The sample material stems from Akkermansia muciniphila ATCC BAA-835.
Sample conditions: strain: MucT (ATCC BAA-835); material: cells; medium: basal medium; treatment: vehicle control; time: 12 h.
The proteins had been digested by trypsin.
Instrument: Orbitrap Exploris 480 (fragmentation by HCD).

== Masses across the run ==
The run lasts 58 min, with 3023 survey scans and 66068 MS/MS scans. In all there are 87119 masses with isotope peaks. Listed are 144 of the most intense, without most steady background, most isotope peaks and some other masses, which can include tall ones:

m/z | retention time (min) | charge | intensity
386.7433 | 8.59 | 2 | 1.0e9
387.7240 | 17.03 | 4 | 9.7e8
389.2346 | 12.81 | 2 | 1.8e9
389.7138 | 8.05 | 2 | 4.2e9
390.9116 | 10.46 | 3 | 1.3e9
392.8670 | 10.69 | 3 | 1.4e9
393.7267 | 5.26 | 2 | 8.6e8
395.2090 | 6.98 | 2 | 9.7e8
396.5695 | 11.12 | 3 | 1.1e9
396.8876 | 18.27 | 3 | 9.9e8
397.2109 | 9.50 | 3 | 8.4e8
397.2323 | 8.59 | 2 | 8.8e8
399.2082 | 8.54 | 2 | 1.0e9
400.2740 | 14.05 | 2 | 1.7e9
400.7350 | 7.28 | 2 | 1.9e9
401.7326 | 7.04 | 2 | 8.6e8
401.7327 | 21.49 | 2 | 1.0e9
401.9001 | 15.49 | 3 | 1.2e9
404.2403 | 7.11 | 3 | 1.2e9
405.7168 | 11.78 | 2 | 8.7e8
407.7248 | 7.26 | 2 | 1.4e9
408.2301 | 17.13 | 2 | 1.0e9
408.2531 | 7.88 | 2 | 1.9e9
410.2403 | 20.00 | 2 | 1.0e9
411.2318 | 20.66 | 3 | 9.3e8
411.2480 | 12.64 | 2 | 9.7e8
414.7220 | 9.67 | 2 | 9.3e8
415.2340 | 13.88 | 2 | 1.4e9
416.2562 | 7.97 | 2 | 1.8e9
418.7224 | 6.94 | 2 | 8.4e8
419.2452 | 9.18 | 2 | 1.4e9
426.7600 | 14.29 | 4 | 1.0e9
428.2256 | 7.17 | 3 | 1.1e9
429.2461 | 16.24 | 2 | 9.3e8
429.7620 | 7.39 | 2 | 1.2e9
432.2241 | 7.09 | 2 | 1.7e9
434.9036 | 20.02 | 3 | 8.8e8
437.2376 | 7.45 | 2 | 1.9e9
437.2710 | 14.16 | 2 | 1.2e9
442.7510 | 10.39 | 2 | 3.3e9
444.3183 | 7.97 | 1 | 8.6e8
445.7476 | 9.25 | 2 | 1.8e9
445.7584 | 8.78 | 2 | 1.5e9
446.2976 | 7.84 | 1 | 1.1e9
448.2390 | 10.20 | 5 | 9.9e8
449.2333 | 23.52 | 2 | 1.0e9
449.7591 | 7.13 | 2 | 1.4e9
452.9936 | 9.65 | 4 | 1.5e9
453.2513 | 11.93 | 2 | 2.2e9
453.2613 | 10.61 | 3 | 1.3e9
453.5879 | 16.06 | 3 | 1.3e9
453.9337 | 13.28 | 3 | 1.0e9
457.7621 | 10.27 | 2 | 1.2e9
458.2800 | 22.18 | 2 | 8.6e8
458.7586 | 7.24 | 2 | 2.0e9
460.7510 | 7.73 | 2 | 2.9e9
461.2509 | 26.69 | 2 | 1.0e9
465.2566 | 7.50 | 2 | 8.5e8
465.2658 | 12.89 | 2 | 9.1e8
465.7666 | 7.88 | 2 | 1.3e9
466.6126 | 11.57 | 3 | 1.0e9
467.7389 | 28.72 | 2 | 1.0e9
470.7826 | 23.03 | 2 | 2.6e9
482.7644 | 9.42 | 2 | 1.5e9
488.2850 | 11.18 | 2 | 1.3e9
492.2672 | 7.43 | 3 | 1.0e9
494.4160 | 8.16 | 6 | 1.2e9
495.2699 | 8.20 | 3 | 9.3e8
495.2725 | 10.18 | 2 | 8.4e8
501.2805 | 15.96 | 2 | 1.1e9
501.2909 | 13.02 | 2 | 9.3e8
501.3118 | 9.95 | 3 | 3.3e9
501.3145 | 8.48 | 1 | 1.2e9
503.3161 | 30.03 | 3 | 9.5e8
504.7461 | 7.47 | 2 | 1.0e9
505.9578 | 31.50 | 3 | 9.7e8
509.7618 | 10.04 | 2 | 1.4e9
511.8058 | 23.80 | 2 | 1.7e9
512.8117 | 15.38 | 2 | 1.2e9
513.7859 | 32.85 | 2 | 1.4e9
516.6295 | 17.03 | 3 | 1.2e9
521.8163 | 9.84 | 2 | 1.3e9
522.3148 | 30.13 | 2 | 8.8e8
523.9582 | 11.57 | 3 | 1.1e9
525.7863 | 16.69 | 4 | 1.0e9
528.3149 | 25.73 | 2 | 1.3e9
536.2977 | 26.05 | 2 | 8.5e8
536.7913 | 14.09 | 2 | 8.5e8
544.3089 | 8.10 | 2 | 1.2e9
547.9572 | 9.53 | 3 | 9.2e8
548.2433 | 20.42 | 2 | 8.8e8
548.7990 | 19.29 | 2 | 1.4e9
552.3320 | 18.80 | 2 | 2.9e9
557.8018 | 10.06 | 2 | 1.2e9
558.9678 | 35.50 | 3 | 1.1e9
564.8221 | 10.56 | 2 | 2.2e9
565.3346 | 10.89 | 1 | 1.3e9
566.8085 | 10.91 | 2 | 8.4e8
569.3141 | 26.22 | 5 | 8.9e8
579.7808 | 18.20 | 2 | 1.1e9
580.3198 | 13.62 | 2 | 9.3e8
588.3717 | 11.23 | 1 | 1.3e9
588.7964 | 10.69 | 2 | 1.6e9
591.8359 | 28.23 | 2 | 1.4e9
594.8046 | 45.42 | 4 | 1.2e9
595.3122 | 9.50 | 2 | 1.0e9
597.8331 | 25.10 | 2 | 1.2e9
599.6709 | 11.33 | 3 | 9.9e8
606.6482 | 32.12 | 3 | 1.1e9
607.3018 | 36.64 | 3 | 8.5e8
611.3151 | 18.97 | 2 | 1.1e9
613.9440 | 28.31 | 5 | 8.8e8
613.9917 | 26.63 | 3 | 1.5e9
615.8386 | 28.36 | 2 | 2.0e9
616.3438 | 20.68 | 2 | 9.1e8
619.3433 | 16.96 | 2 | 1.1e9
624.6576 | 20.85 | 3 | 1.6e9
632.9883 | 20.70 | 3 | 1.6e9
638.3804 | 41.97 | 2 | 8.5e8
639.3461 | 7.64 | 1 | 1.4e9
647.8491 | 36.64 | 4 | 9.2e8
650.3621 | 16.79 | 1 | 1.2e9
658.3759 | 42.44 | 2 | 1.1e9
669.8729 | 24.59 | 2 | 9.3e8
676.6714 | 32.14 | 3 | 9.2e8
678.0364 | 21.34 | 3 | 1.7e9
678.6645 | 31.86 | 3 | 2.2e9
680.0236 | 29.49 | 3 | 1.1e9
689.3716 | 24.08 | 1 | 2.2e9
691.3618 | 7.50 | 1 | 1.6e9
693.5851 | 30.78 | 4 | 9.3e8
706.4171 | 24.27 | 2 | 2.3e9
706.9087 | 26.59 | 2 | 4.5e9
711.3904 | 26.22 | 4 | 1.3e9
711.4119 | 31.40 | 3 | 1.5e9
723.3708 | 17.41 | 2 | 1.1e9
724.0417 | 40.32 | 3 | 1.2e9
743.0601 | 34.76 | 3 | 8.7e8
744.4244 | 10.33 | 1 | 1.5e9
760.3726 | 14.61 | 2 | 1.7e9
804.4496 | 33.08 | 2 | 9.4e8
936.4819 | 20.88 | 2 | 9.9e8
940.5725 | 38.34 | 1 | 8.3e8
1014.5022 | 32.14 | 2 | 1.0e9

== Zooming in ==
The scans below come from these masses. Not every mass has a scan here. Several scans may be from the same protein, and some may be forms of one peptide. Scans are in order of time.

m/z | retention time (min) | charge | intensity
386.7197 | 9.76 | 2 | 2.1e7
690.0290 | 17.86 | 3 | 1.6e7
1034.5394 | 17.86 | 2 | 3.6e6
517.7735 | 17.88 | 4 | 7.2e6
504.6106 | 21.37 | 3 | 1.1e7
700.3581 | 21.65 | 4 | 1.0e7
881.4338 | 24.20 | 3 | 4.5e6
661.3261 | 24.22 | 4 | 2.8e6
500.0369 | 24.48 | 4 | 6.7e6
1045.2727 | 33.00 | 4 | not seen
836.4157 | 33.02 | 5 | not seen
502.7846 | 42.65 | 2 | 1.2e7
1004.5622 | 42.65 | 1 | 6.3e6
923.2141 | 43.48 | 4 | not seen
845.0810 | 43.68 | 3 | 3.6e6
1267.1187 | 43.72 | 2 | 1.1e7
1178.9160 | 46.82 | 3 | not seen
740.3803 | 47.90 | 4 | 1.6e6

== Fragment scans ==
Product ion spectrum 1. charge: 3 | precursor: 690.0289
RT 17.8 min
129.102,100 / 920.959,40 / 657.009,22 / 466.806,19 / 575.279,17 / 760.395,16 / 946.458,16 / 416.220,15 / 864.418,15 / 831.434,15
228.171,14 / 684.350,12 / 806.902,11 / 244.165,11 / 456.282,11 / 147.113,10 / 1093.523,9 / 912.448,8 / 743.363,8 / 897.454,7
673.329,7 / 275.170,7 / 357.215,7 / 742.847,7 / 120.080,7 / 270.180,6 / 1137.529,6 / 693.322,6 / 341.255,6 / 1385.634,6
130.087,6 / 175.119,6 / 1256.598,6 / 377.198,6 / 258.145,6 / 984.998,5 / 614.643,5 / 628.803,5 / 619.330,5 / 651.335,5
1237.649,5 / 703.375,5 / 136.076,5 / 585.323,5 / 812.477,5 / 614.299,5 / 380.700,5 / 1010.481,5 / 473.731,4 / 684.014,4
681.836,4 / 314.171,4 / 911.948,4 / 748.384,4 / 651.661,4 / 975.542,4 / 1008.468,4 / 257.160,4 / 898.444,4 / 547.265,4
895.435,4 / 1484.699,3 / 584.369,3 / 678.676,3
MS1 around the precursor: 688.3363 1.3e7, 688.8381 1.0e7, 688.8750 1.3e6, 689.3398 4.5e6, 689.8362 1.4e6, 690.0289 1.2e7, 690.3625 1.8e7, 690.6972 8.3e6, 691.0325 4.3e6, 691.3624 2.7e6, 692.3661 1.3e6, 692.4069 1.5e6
What each peak is: y1-H2O+ at 129.10; y16++ at 920.96; y17+++ at 657.01; y5+ at 575.28; y7+ at 760.40; y9+ at 946.46; y8++ at 416.22; y15++ at 864.42; y8+ at 831.43; b2+ at 228.17; precursor-NH3+++ at 684.35; y14++ at 806.90; b4+ at 456.28; y1+ at 147.11; y10+ at 1093.52; y16-NH3++ at 912.45; y7-NH3+ at 743.36; b16++ at 897.45; y2+ at 275.17; int KLD at 357.22; y13++ at 742.85; Imm-F at 120.08; y12++ at 693.32; b3+ at 341.26; y12+ at 1385.63; y1-NH3+ at 130.09; y11+ at 1256.60; y2-NH3+ at 258.15; y17++ at 985.00; y11++ at 628.80; b10++ at 619.33; b10+ at 1237.65; y6+ at 703.38; Imm-Y at 136.08; b7+ at 812.48; y7++ at 380.70; y9++ at 473.73; precursor-H2O+++ at 684.01; y16-H2O++ at 911.95; b8+ at 975.54; y2-H2O+ at 257.16; y10++ at 547.27; y13+ at 1484.70; b5+ at 584.37
Candidate: VKLDKVEYFDAGKGNEQK
Reliability: confident

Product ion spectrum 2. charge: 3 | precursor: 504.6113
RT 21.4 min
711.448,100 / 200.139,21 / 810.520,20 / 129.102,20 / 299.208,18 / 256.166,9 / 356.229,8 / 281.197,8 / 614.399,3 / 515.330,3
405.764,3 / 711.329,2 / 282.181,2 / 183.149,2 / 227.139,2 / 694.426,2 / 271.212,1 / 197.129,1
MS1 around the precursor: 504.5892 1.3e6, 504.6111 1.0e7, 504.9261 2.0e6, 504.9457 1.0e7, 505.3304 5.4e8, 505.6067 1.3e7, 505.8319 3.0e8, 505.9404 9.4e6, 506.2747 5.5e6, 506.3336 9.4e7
What each peak is: y1-H2O+ at 129.10
Candidate: VKLDKVEYFDAGK
Reliability: tentative
Probable second peptide in the scan: AKVPVINLR (2+, m/z 505.33): b2+ at 200.14; b3+ at 299.21; y4+ at 515.33; y5+ at 614.40; y6+ at 711.45; y7+ at 810.52

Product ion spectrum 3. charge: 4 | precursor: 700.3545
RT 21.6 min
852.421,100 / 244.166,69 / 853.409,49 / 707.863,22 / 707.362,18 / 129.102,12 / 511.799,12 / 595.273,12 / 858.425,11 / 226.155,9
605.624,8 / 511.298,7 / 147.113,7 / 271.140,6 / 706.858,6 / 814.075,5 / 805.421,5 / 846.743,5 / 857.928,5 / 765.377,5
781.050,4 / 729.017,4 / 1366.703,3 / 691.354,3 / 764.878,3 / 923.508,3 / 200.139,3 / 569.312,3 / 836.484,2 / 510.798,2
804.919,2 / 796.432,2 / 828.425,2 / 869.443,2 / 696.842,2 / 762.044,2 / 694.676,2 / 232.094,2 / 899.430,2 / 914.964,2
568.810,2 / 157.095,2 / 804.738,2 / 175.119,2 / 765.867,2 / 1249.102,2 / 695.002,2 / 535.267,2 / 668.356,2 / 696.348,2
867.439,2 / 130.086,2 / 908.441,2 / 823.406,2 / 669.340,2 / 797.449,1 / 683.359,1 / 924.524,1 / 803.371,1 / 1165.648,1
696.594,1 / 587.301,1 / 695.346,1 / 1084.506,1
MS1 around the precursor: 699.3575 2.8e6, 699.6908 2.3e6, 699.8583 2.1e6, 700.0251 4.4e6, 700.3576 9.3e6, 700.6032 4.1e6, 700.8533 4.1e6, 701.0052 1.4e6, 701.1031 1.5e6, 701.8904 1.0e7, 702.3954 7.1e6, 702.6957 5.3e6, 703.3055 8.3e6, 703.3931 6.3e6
What each peak is: b23+++ at 852.42; y2+ at 244.17; y1-H2O+ at 129.10; b10++ at 595.27; y2-H2O+ at 226.16; b16+++ at 605.62; y1+ at 147.11; b22+++ at 814.08; b6-H2O+ at 765.38; b21+++ at 781.05; b19+++ at 729.02; y15-H2O++ at 796.43; b20+++ at 762.04; int VG at 157.10; y12-NH3++ at 668.36; y1-NH3+ at 130.09; b19-NH3++ at 1084.51
Candidate: RYYGSRGYADASVRPDIQEVGVDPK
Reliability: fairly confident

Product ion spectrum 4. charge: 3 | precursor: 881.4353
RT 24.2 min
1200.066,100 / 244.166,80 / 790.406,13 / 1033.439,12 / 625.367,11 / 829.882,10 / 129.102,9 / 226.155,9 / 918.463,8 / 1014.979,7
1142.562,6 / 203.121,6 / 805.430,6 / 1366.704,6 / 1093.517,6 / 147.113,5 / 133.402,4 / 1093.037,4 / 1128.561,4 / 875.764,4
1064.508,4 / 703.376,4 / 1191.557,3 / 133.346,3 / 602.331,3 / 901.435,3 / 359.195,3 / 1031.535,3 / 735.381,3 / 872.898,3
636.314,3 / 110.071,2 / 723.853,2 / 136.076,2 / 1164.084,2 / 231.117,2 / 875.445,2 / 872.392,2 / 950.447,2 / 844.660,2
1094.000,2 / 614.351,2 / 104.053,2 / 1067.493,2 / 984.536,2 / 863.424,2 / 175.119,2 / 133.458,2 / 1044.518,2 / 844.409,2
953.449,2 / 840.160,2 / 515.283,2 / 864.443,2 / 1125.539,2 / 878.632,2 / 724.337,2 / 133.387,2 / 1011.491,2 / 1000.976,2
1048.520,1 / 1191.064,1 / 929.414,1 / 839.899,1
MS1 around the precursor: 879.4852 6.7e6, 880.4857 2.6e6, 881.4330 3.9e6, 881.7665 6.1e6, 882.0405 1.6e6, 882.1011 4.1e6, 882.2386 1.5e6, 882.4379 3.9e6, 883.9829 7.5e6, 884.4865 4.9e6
What each peak is: b22++ at 1200.07; y2+ at 244.17; b9+ at 1033.44; b15++ at 829.88; y1-H2O+ at 129.10; y2-H2O+ at 226.16; b18++ at 1014.98; b21++ at 1142.56; y15++ at 805.43; y1+ at 147.11; precursor-NH3+++ at 875.76; b19++ at 1064.51; b22-NH3++ at 1191.56; y3+ at 359.20; Imm-Y at 136.08; b17++ at 950.45; y6+ at 614.35; y9+ at 984.54; y5+ at 515.28; b22-H2O++ at 1191.06
Candidate: YYGSRGYADASVRPDIQEVGVDPK
Reliability: fairly confident

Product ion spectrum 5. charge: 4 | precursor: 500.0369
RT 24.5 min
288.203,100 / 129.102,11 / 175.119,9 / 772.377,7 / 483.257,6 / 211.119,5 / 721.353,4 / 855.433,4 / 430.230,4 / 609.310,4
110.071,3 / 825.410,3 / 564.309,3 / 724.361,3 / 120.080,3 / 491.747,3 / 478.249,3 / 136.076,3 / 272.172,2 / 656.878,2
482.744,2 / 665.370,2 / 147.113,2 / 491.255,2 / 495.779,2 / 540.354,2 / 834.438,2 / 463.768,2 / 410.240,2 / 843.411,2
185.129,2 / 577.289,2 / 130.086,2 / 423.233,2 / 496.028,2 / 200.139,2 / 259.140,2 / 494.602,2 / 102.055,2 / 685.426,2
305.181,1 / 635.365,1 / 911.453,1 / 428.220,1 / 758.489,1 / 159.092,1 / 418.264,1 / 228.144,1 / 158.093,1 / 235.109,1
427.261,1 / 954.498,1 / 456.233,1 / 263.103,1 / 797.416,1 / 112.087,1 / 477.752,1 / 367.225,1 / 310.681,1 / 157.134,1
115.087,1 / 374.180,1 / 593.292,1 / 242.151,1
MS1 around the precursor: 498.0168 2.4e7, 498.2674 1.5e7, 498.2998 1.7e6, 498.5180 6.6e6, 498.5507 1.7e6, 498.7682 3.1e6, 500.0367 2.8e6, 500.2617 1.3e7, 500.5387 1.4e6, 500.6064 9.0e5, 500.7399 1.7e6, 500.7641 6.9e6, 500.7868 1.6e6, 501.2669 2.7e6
What each peak is: y1-H2O+ at 129.10; y8+ at 855.43; Imm-H at 110.07; Imm-F at 120.08; y1+ at 147.11; precursor-NH3++++ at 495.78; b5+ at 540.35; b4-NH3+ at 410.24; y1-NH3+ at 130.09; precursor-NH3++++ isotope at 496.03; b2+ at 200.14; Imm-E at 102.06; y3+ at 305.18; y8++ at 428.22; y4+ at 418.26; b4+ at 427.26; y9+ at 954.50; y9++ at 477.75
Candidate: KANIIKIDFVGNEHISAK
Reliability: fairly confident
Probable second peptide in the scan: ARYWFTR (2+, m/z 500.26): y1+ at 175.12; b2+ at 228.14; y3+ at 423.23; b4+ at 577.29; y4+ at 609.31; y5+ at 772.38

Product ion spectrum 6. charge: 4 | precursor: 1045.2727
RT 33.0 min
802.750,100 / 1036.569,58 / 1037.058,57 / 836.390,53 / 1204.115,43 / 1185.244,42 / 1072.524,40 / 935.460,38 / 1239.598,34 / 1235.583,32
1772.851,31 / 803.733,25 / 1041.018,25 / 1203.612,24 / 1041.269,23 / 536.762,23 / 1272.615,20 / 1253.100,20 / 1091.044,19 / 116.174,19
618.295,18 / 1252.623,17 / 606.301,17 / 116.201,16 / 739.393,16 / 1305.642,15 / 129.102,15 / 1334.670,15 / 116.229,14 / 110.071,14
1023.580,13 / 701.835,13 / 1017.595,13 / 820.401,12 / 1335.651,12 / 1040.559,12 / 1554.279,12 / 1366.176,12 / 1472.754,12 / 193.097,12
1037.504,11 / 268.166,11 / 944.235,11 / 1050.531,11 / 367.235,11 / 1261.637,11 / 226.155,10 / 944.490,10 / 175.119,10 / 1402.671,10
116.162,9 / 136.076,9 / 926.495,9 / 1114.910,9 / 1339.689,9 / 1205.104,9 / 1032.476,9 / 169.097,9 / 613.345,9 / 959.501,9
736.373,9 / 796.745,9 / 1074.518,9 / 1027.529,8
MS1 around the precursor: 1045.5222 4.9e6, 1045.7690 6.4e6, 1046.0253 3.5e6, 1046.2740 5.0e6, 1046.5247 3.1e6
What each peak is: y21+++ at 802.75; y7+ at 836.39; y21++ isotope at 1204.12; y9+ at 1072.52; y8+ at 935.46; y10+ at 1235.58; b17+ at 1772.85; precursor-NH3++++ at 1041.02; y21++ at 1203.61; precursor-NH3++++ isotope at 1041.27; y9++ at 536.76; y19++ at 1091.04; y10++ at 618.30; b24++ at 1252.62; y5+ at 606.30; y11+ at 1334.67; Imm-H at 110.07; b13++ at 701.84; b8+ at 820.40; b26++ at 1366.18; a2+ at 193.10; int PK at 226.16; y1+ at 175.12; b13+ at 1402.67; Imm-Y at 136.08; b31+++ at 1114.91; b10+ at 1032.48
Candidate: GYADASVRPDIQEVGVDPKTGYGQINIVYHVTEGNPYR
Reliability: fairly confident

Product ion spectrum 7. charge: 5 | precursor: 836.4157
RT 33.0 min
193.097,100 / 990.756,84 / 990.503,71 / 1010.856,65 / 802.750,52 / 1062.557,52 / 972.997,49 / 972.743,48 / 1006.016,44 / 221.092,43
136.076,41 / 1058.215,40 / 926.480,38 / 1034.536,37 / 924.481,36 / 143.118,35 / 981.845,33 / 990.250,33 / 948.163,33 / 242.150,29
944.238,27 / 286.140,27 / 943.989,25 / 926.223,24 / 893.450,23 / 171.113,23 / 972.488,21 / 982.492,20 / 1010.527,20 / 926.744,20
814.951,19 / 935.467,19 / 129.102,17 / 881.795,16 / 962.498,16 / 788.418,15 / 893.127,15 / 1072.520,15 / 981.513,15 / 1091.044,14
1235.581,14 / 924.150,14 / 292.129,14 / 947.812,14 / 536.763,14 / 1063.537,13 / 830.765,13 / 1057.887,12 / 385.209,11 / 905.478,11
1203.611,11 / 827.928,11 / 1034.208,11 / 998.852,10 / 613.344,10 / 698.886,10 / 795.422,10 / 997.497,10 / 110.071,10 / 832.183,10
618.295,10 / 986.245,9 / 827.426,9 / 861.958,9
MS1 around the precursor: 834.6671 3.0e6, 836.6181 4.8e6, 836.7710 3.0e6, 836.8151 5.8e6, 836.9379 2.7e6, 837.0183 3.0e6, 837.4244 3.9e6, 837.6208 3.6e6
The same neutral mass as scan 6, in a different charge state and at about the same time. Recurring here: that scan's y8+, y9+, y9++, y10+, y10++, y19++, y21++ and y21+++.
What each peak is: a2+ at 193.10; b19-H2O++ at 990.50; y21+++ at 802.75; b2+ at 221.09; Imm-Y at 136.08; b28+++ at 981.85; int EVG at 286.14; y15-NH3++ at 893.45; y8+ at 935.47; y24+++ at 893.13; y9+ at 1072.52; y19++ at 1091.04; y10+ at 1235.58; b3+ at 292.13; y9++ at 536.76; int EVGV at 385.21; y21++ at 1203.61; Imm-H at 110.07; y10++ at 618.30
Candidate: GYADASVRPDIQEVGVDPKTGYGQINIVYHVTEGNPYR
Reliability: tentative

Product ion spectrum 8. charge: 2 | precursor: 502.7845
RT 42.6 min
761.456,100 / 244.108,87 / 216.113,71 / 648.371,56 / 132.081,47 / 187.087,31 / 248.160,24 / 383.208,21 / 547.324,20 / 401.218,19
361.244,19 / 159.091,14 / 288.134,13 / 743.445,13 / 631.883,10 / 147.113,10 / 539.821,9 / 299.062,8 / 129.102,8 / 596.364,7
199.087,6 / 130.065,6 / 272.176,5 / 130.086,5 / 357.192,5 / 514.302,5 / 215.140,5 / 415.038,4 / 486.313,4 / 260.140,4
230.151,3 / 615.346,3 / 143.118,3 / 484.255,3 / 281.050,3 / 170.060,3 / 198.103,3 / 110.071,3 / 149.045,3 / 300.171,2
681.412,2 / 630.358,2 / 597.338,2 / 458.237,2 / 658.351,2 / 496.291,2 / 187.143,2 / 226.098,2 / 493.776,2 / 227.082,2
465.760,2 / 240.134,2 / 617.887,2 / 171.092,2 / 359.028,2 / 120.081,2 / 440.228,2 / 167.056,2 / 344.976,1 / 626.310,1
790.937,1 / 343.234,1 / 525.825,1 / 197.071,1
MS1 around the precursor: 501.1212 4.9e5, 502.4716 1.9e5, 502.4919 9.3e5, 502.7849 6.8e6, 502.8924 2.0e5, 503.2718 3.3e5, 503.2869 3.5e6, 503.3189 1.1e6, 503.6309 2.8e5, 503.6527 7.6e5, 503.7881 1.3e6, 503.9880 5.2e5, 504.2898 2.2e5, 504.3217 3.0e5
What each peak is: y6+ at 761.46; b2+ at 244.11; a2+ at 216.11; y5+ at 648.37; y2+ at 248.16; int WLT-H2O at 383.21; y4+ at 547.32; int WLT at 401.22; y3+ at 361.24; Imm-W at 159.09; int TW at 288.13; y6-H2O+ at 743.45; y1+ at 147.11; y1-H2O+ at 129.10; int WL-CO at 272.18; y1-NH3+ at 130.09; b3+ at 357.19; int LTWI at 514.30; int LT at 215.14; int TW-CO at 260.14; y2-H2O+ at 230.15; int WL at 300.17; y5-H2O+ at 630.36; b4+ at 458.24; int LT-CO at 187.14; b2-H2O+ at 226.10; precursor-H2O++ at 493.78; y7-NH3++ at 465.76; b4-H2O+ at 440.23; b5-H2O+ at 626.31; y3-H2O+ at 343.23
Candidate: GWLTWITK
Reliability: confident

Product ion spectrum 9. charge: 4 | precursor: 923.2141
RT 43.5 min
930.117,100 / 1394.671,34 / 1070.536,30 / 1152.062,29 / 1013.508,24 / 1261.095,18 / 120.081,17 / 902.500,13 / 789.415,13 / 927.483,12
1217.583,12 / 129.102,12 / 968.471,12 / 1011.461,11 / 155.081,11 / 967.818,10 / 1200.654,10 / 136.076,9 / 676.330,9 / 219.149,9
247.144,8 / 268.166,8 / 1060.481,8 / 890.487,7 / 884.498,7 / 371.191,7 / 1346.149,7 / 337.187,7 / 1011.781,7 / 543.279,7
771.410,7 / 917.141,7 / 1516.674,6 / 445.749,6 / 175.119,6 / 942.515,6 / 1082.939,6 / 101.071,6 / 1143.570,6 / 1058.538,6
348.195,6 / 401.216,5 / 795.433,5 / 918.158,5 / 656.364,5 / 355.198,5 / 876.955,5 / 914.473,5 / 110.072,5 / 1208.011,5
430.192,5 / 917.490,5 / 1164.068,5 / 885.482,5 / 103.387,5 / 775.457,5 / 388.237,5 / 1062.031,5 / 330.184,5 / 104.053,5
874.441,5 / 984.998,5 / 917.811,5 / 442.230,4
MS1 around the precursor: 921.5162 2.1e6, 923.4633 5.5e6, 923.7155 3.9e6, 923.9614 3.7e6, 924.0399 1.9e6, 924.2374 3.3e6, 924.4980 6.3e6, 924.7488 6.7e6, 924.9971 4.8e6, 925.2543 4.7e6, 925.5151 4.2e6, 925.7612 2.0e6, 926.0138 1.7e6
What each peak is: y25+++ at 930.12; y25++ at 1394.67; y19++ at 1070.54; y20++ at 1152.06; y18++ at 1013.51; y22++ at 1261.10; Imm-F at 120.08; b8+ at 902.50; b7+ at 789.42; y16++ at 927.48; y21++ at 1217.58; int PG at 155.08; y26+++ at 967.82; Imm-Y at 136.08; b6+ at 676.33; a2+ at 219.15; b2+ at 247.14; int IPG at 268.17; y7+ at 890.49; b8-H2O+ at 884.50; int QEL at 371.19; y24++ at 1346.15; b7-H2O+ at 771.41; y7++ at 445.75; y1+ at 175.12; Imm-Q at 101.07; y9-H2O+ at 1058.54; b3+ at 348.20; b4-H2O+ at 401.22; y14++ at 795.43; int PGLS at 355.20; y15++ at 876.96; int TAQE at 430.19; b8-NH3+ at 885.48; y6+ at 775.46; y6++ at 388.24; y19-NH3++ at 1062.03; b3-H2O+ at 330.18; Imm-M at 104.05; y17++ at 985.00; int AQEL at 442.23
Candidate: VFTAQELIPGLSMYNGDTYSAQKVADDVTMIRR
Reliability: confident

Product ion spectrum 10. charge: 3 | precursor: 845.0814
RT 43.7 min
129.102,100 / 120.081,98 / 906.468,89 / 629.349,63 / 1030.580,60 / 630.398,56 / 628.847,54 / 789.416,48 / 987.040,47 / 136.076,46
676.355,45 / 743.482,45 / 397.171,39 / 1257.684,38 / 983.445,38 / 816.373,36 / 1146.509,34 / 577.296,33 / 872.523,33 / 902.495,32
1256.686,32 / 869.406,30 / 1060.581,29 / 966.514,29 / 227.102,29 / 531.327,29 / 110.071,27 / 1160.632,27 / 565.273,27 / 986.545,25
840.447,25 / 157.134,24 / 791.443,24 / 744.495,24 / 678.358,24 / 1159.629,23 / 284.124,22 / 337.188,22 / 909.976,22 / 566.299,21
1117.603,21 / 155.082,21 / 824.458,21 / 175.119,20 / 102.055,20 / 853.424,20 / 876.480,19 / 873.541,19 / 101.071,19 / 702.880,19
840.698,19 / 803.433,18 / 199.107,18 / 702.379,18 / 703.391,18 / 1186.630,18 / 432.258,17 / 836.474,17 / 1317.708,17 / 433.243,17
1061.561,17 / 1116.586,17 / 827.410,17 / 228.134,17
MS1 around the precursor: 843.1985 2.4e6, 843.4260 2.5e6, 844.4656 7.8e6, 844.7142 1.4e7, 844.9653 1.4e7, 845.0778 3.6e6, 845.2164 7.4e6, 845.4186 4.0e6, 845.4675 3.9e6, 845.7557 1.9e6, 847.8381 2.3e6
Compared with scan 9, the neutral mass is about 1156.60 Da lighter. Recurring here: that scan's b7+ and b8+. Shifted by that mass, divided by the ion's charge: that scan's y25++ to 816.37 (y15++ here).
What each peak is: y1-H2O+ at 129.10; Imm-F at 120.08; b7+ at 789.42; Imm-Y at 136.08; b12+ isotope at 1257.68; y9+ at 983.45; y15++ at 816.37; y10+ at 1146.51; b8+ at 902.50; b12+ at 1256.69; y8+ at 869.41; Imm-E at 102.06; Imm-Q at 101.07; y4+ at 433.24
Candidate: VFTAQELIPGLSMYNGDTYSAQK
Reliability: fairly confident
Probable second peptide in the scan: AIQHDLLDPLSLKLLEGDFPEGTEIVVREK (4+, m/z 844.45): y3+ at 432.26; y4+ at 531.33; b5+ at 565.27; y5+ at 630.40; b6+ at 678.36; y6+ at 743.48; b7+ at 791.44; y7+ at 872.52; b8+ at 906.47; y10+ at 1159.63

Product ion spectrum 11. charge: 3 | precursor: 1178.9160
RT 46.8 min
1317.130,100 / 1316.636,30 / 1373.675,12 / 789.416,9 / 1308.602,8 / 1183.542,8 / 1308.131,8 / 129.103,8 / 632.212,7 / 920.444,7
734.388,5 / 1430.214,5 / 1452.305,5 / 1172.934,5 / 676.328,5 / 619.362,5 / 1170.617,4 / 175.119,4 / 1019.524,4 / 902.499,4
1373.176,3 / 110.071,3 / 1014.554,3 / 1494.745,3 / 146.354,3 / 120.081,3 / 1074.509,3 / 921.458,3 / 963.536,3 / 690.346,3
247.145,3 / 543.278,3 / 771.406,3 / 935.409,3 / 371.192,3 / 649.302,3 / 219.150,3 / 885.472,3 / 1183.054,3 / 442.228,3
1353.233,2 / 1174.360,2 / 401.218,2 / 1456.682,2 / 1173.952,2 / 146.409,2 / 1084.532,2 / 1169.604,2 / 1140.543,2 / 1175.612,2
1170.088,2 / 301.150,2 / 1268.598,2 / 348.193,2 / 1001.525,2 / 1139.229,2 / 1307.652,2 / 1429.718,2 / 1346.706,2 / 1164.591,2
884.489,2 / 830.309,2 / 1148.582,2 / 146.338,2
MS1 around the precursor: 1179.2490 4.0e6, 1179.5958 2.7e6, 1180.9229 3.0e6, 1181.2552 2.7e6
Against scan 9, this peptide measures about 155.10 Da lighter. The peaks in common include scan 9's b2+, b3+, b6+, b7+, b8+ and y1+. Moved by the same mass, divided by the ion's charge: scan 9's y20++ to 1074.51 (y19++ here), y22++ to 1183.54 (y21++ here), y24++ to 1268.60 (y23++ here), y25++ to 1317.13 (y24++ here).
What each peak is: y24++ at 1317.13; y25++ at 1373.68; b7+ at 789.42; y24-NH3++ at 1308.60; y21++ at 1183.54; b24++ at 1308.13; y8+ at 920.44; y6+ at 734.39; y26++ at 1430.21; b6+ at 676.33; y5+ at 619.36; y1+ at 175.12; y9+ at 1019.52; b8+ at 902.50; y27++ at 1494.75; Imm-F at 120.08; y19++ at 1074.51; b2+ at 247.15; b7-H2O+ at 771.41; int QEL at 371.19; int PGLSMY at 649.30; a2+ at 219.15; b8-NH3+ at 885.47; b4-H2O+ at 401.22; int TAQ at 301.15; y23++ at 1268.60; b3+ at 348.19; y9-H2O+ at 1001.53; y12+ at 1346.71; b8-H2O+ at 884.49
Candidate: VFTAQELIPGLSMYN[Deamidated]GDTYSAQKVADDVTMIR
Reliability: leaning

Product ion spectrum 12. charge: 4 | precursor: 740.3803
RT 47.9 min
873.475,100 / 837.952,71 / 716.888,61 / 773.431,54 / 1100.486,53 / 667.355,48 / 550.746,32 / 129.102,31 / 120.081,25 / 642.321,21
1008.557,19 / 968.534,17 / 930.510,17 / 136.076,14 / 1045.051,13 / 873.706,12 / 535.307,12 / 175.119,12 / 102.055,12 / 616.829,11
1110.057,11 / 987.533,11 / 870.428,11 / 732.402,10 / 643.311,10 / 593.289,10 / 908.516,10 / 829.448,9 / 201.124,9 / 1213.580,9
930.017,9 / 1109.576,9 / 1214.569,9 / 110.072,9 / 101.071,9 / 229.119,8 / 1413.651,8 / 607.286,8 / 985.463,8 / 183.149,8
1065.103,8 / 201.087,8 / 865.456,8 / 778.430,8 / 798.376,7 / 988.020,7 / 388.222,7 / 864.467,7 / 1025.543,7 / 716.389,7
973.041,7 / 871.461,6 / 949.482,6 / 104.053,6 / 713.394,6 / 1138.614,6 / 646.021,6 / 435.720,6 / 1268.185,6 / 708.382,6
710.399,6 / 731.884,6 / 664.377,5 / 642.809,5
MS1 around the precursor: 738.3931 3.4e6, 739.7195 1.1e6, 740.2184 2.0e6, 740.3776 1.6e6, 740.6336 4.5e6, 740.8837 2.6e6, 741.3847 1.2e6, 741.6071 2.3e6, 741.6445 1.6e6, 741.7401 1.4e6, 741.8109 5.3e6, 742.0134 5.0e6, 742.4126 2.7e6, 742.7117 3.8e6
What each peak is: y14++ at 873.48; y13++ at 837.95; y11++ at 716.89; y12++ at 773.43; b9+ at 1100.49; y10++ at 667.36; b9++ at 550.75; b5+ at 642.32; Imm-Y at 136.08; y17++ at 1045.05; y8++ at 535.31; y1+ at 175.12; Imm-E at 102.06; y9++ at 616.83; y16++ at 987.53; b7+ at 870.43; y13-NH3++ at 829.45; a2+ at 201.12; b10+ at 1213.58; y15++ at 930.02; y18++ at 1109.58; Imm-Q at 101.07; b2+ at 229.12; b12+ at 1413.65; b10++ at 607.29; b8+ at 985.46; int AE at 201.09; y14-H2O++ at 864.47; b7++ at 435.72; y11-NH3++ at 708.38; b11++ at 642.81
Candidate: IDREQVEDDLAELVTYYRNKGYLR
Reliability: confident

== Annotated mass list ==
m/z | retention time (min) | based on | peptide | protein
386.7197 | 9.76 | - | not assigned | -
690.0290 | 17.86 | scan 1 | VKLDKVEYFDAGKGNEQK | Outer membrane protein assembly factor BamA (B2UQZ4)
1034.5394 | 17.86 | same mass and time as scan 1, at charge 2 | VKLDKVEYFDAGKGNEQK | Outer membrane protein assembly factor BamA (B2UQZ4)
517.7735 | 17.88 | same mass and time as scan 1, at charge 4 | VKLDKVEYFDAGKGNEQK | Outer membrane protein assembly factor BamA (B2UQZ4)
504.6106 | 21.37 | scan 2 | VKLDKVEYFDAGK (uncertain) | Outer membrane protein assembly factor BamA (B2UQZ4), if the peptide is right
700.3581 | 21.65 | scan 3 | RYYGSRGYADASVRPDIQEVGVDPK | Outer membrane protein assembly factor BamA (B2UQZ4)
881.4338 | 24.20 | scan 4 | YYGSRGYADASVRPDIQEVGVDPK | Outer membrane protein assembly factor BamA (B2UQZ4)
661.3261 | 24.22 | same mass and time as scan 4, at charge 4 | YYGSRGYADASVRPDIQEVGVDPK | Outer membrane protein assembly factor BamA (B2UQZ4)
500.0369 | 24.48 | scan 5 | KANIIKIDFVGNEHISAK | Outer membrane protein assembly factor BamA (B2UQZ4)
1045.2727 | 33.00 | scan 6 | GYADASVRPDIQEVGVDPKTGYGQINIVYHVTEGNPYR | Outer membrane protein assembly factor BamA (B2UQZ4)
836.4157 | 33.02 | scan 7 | GYADASVRPDIQEVGVDPKTGYGQINIVYHVTEGNPYR (uncertain) | Outer membrane protein assembly factor BamA (B2UQZ4), if the peptide is right
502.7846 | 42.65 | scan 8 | GWLTWITK | Outer membrane protein assembly factor BamA (B2UQZ4)
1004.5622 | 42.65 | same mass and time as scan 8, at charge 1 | GWLTWITK | Outer membrane protein assembly factor BamA (B2UQZ4)
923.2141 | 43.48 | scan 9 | VFTAQELIPGLSMYNGDTYSAQKVADDVTMIRR | Outer membrane protein assembly factor BamA (B2UQZ4)
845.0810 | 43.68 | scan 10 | VFTAQELIPGLSMYNGDTYSAQK | Outer membrane protein assembly factor BamA (B2UQZ4)
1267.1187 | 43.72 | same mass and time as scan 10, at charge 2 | VFTAQELIPGLSMYNGDTYSAQK | Outer membrane protein assembly factor BamA (B2UQZ4)
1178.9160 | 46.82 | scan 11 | VFTAQELIPGLSMYN[Deamidated]GDTYSAQKVADDVTMIR (uncertain) | Outer membrane protein assembly factor BamA (B2UQZ4), if the peptide is right
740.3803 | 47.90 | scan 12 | IDREQVEDDLAELVTYYRNKGYLR | Outer membrane protein assembly factor BamA (B2UQZ4)

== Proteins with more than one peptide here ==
- Scans 1, 3, 4, 5, 6, 8, 9, 10 and 12: 9 peptides of Outer membrane protein assembly factor BamA (Amuc_1053, B2UQZ4). These scans cover residues 217-234, 246-253, 257-298 and 323-398 of its 807 residues. Scans 2, 7 and 11 may belong here too.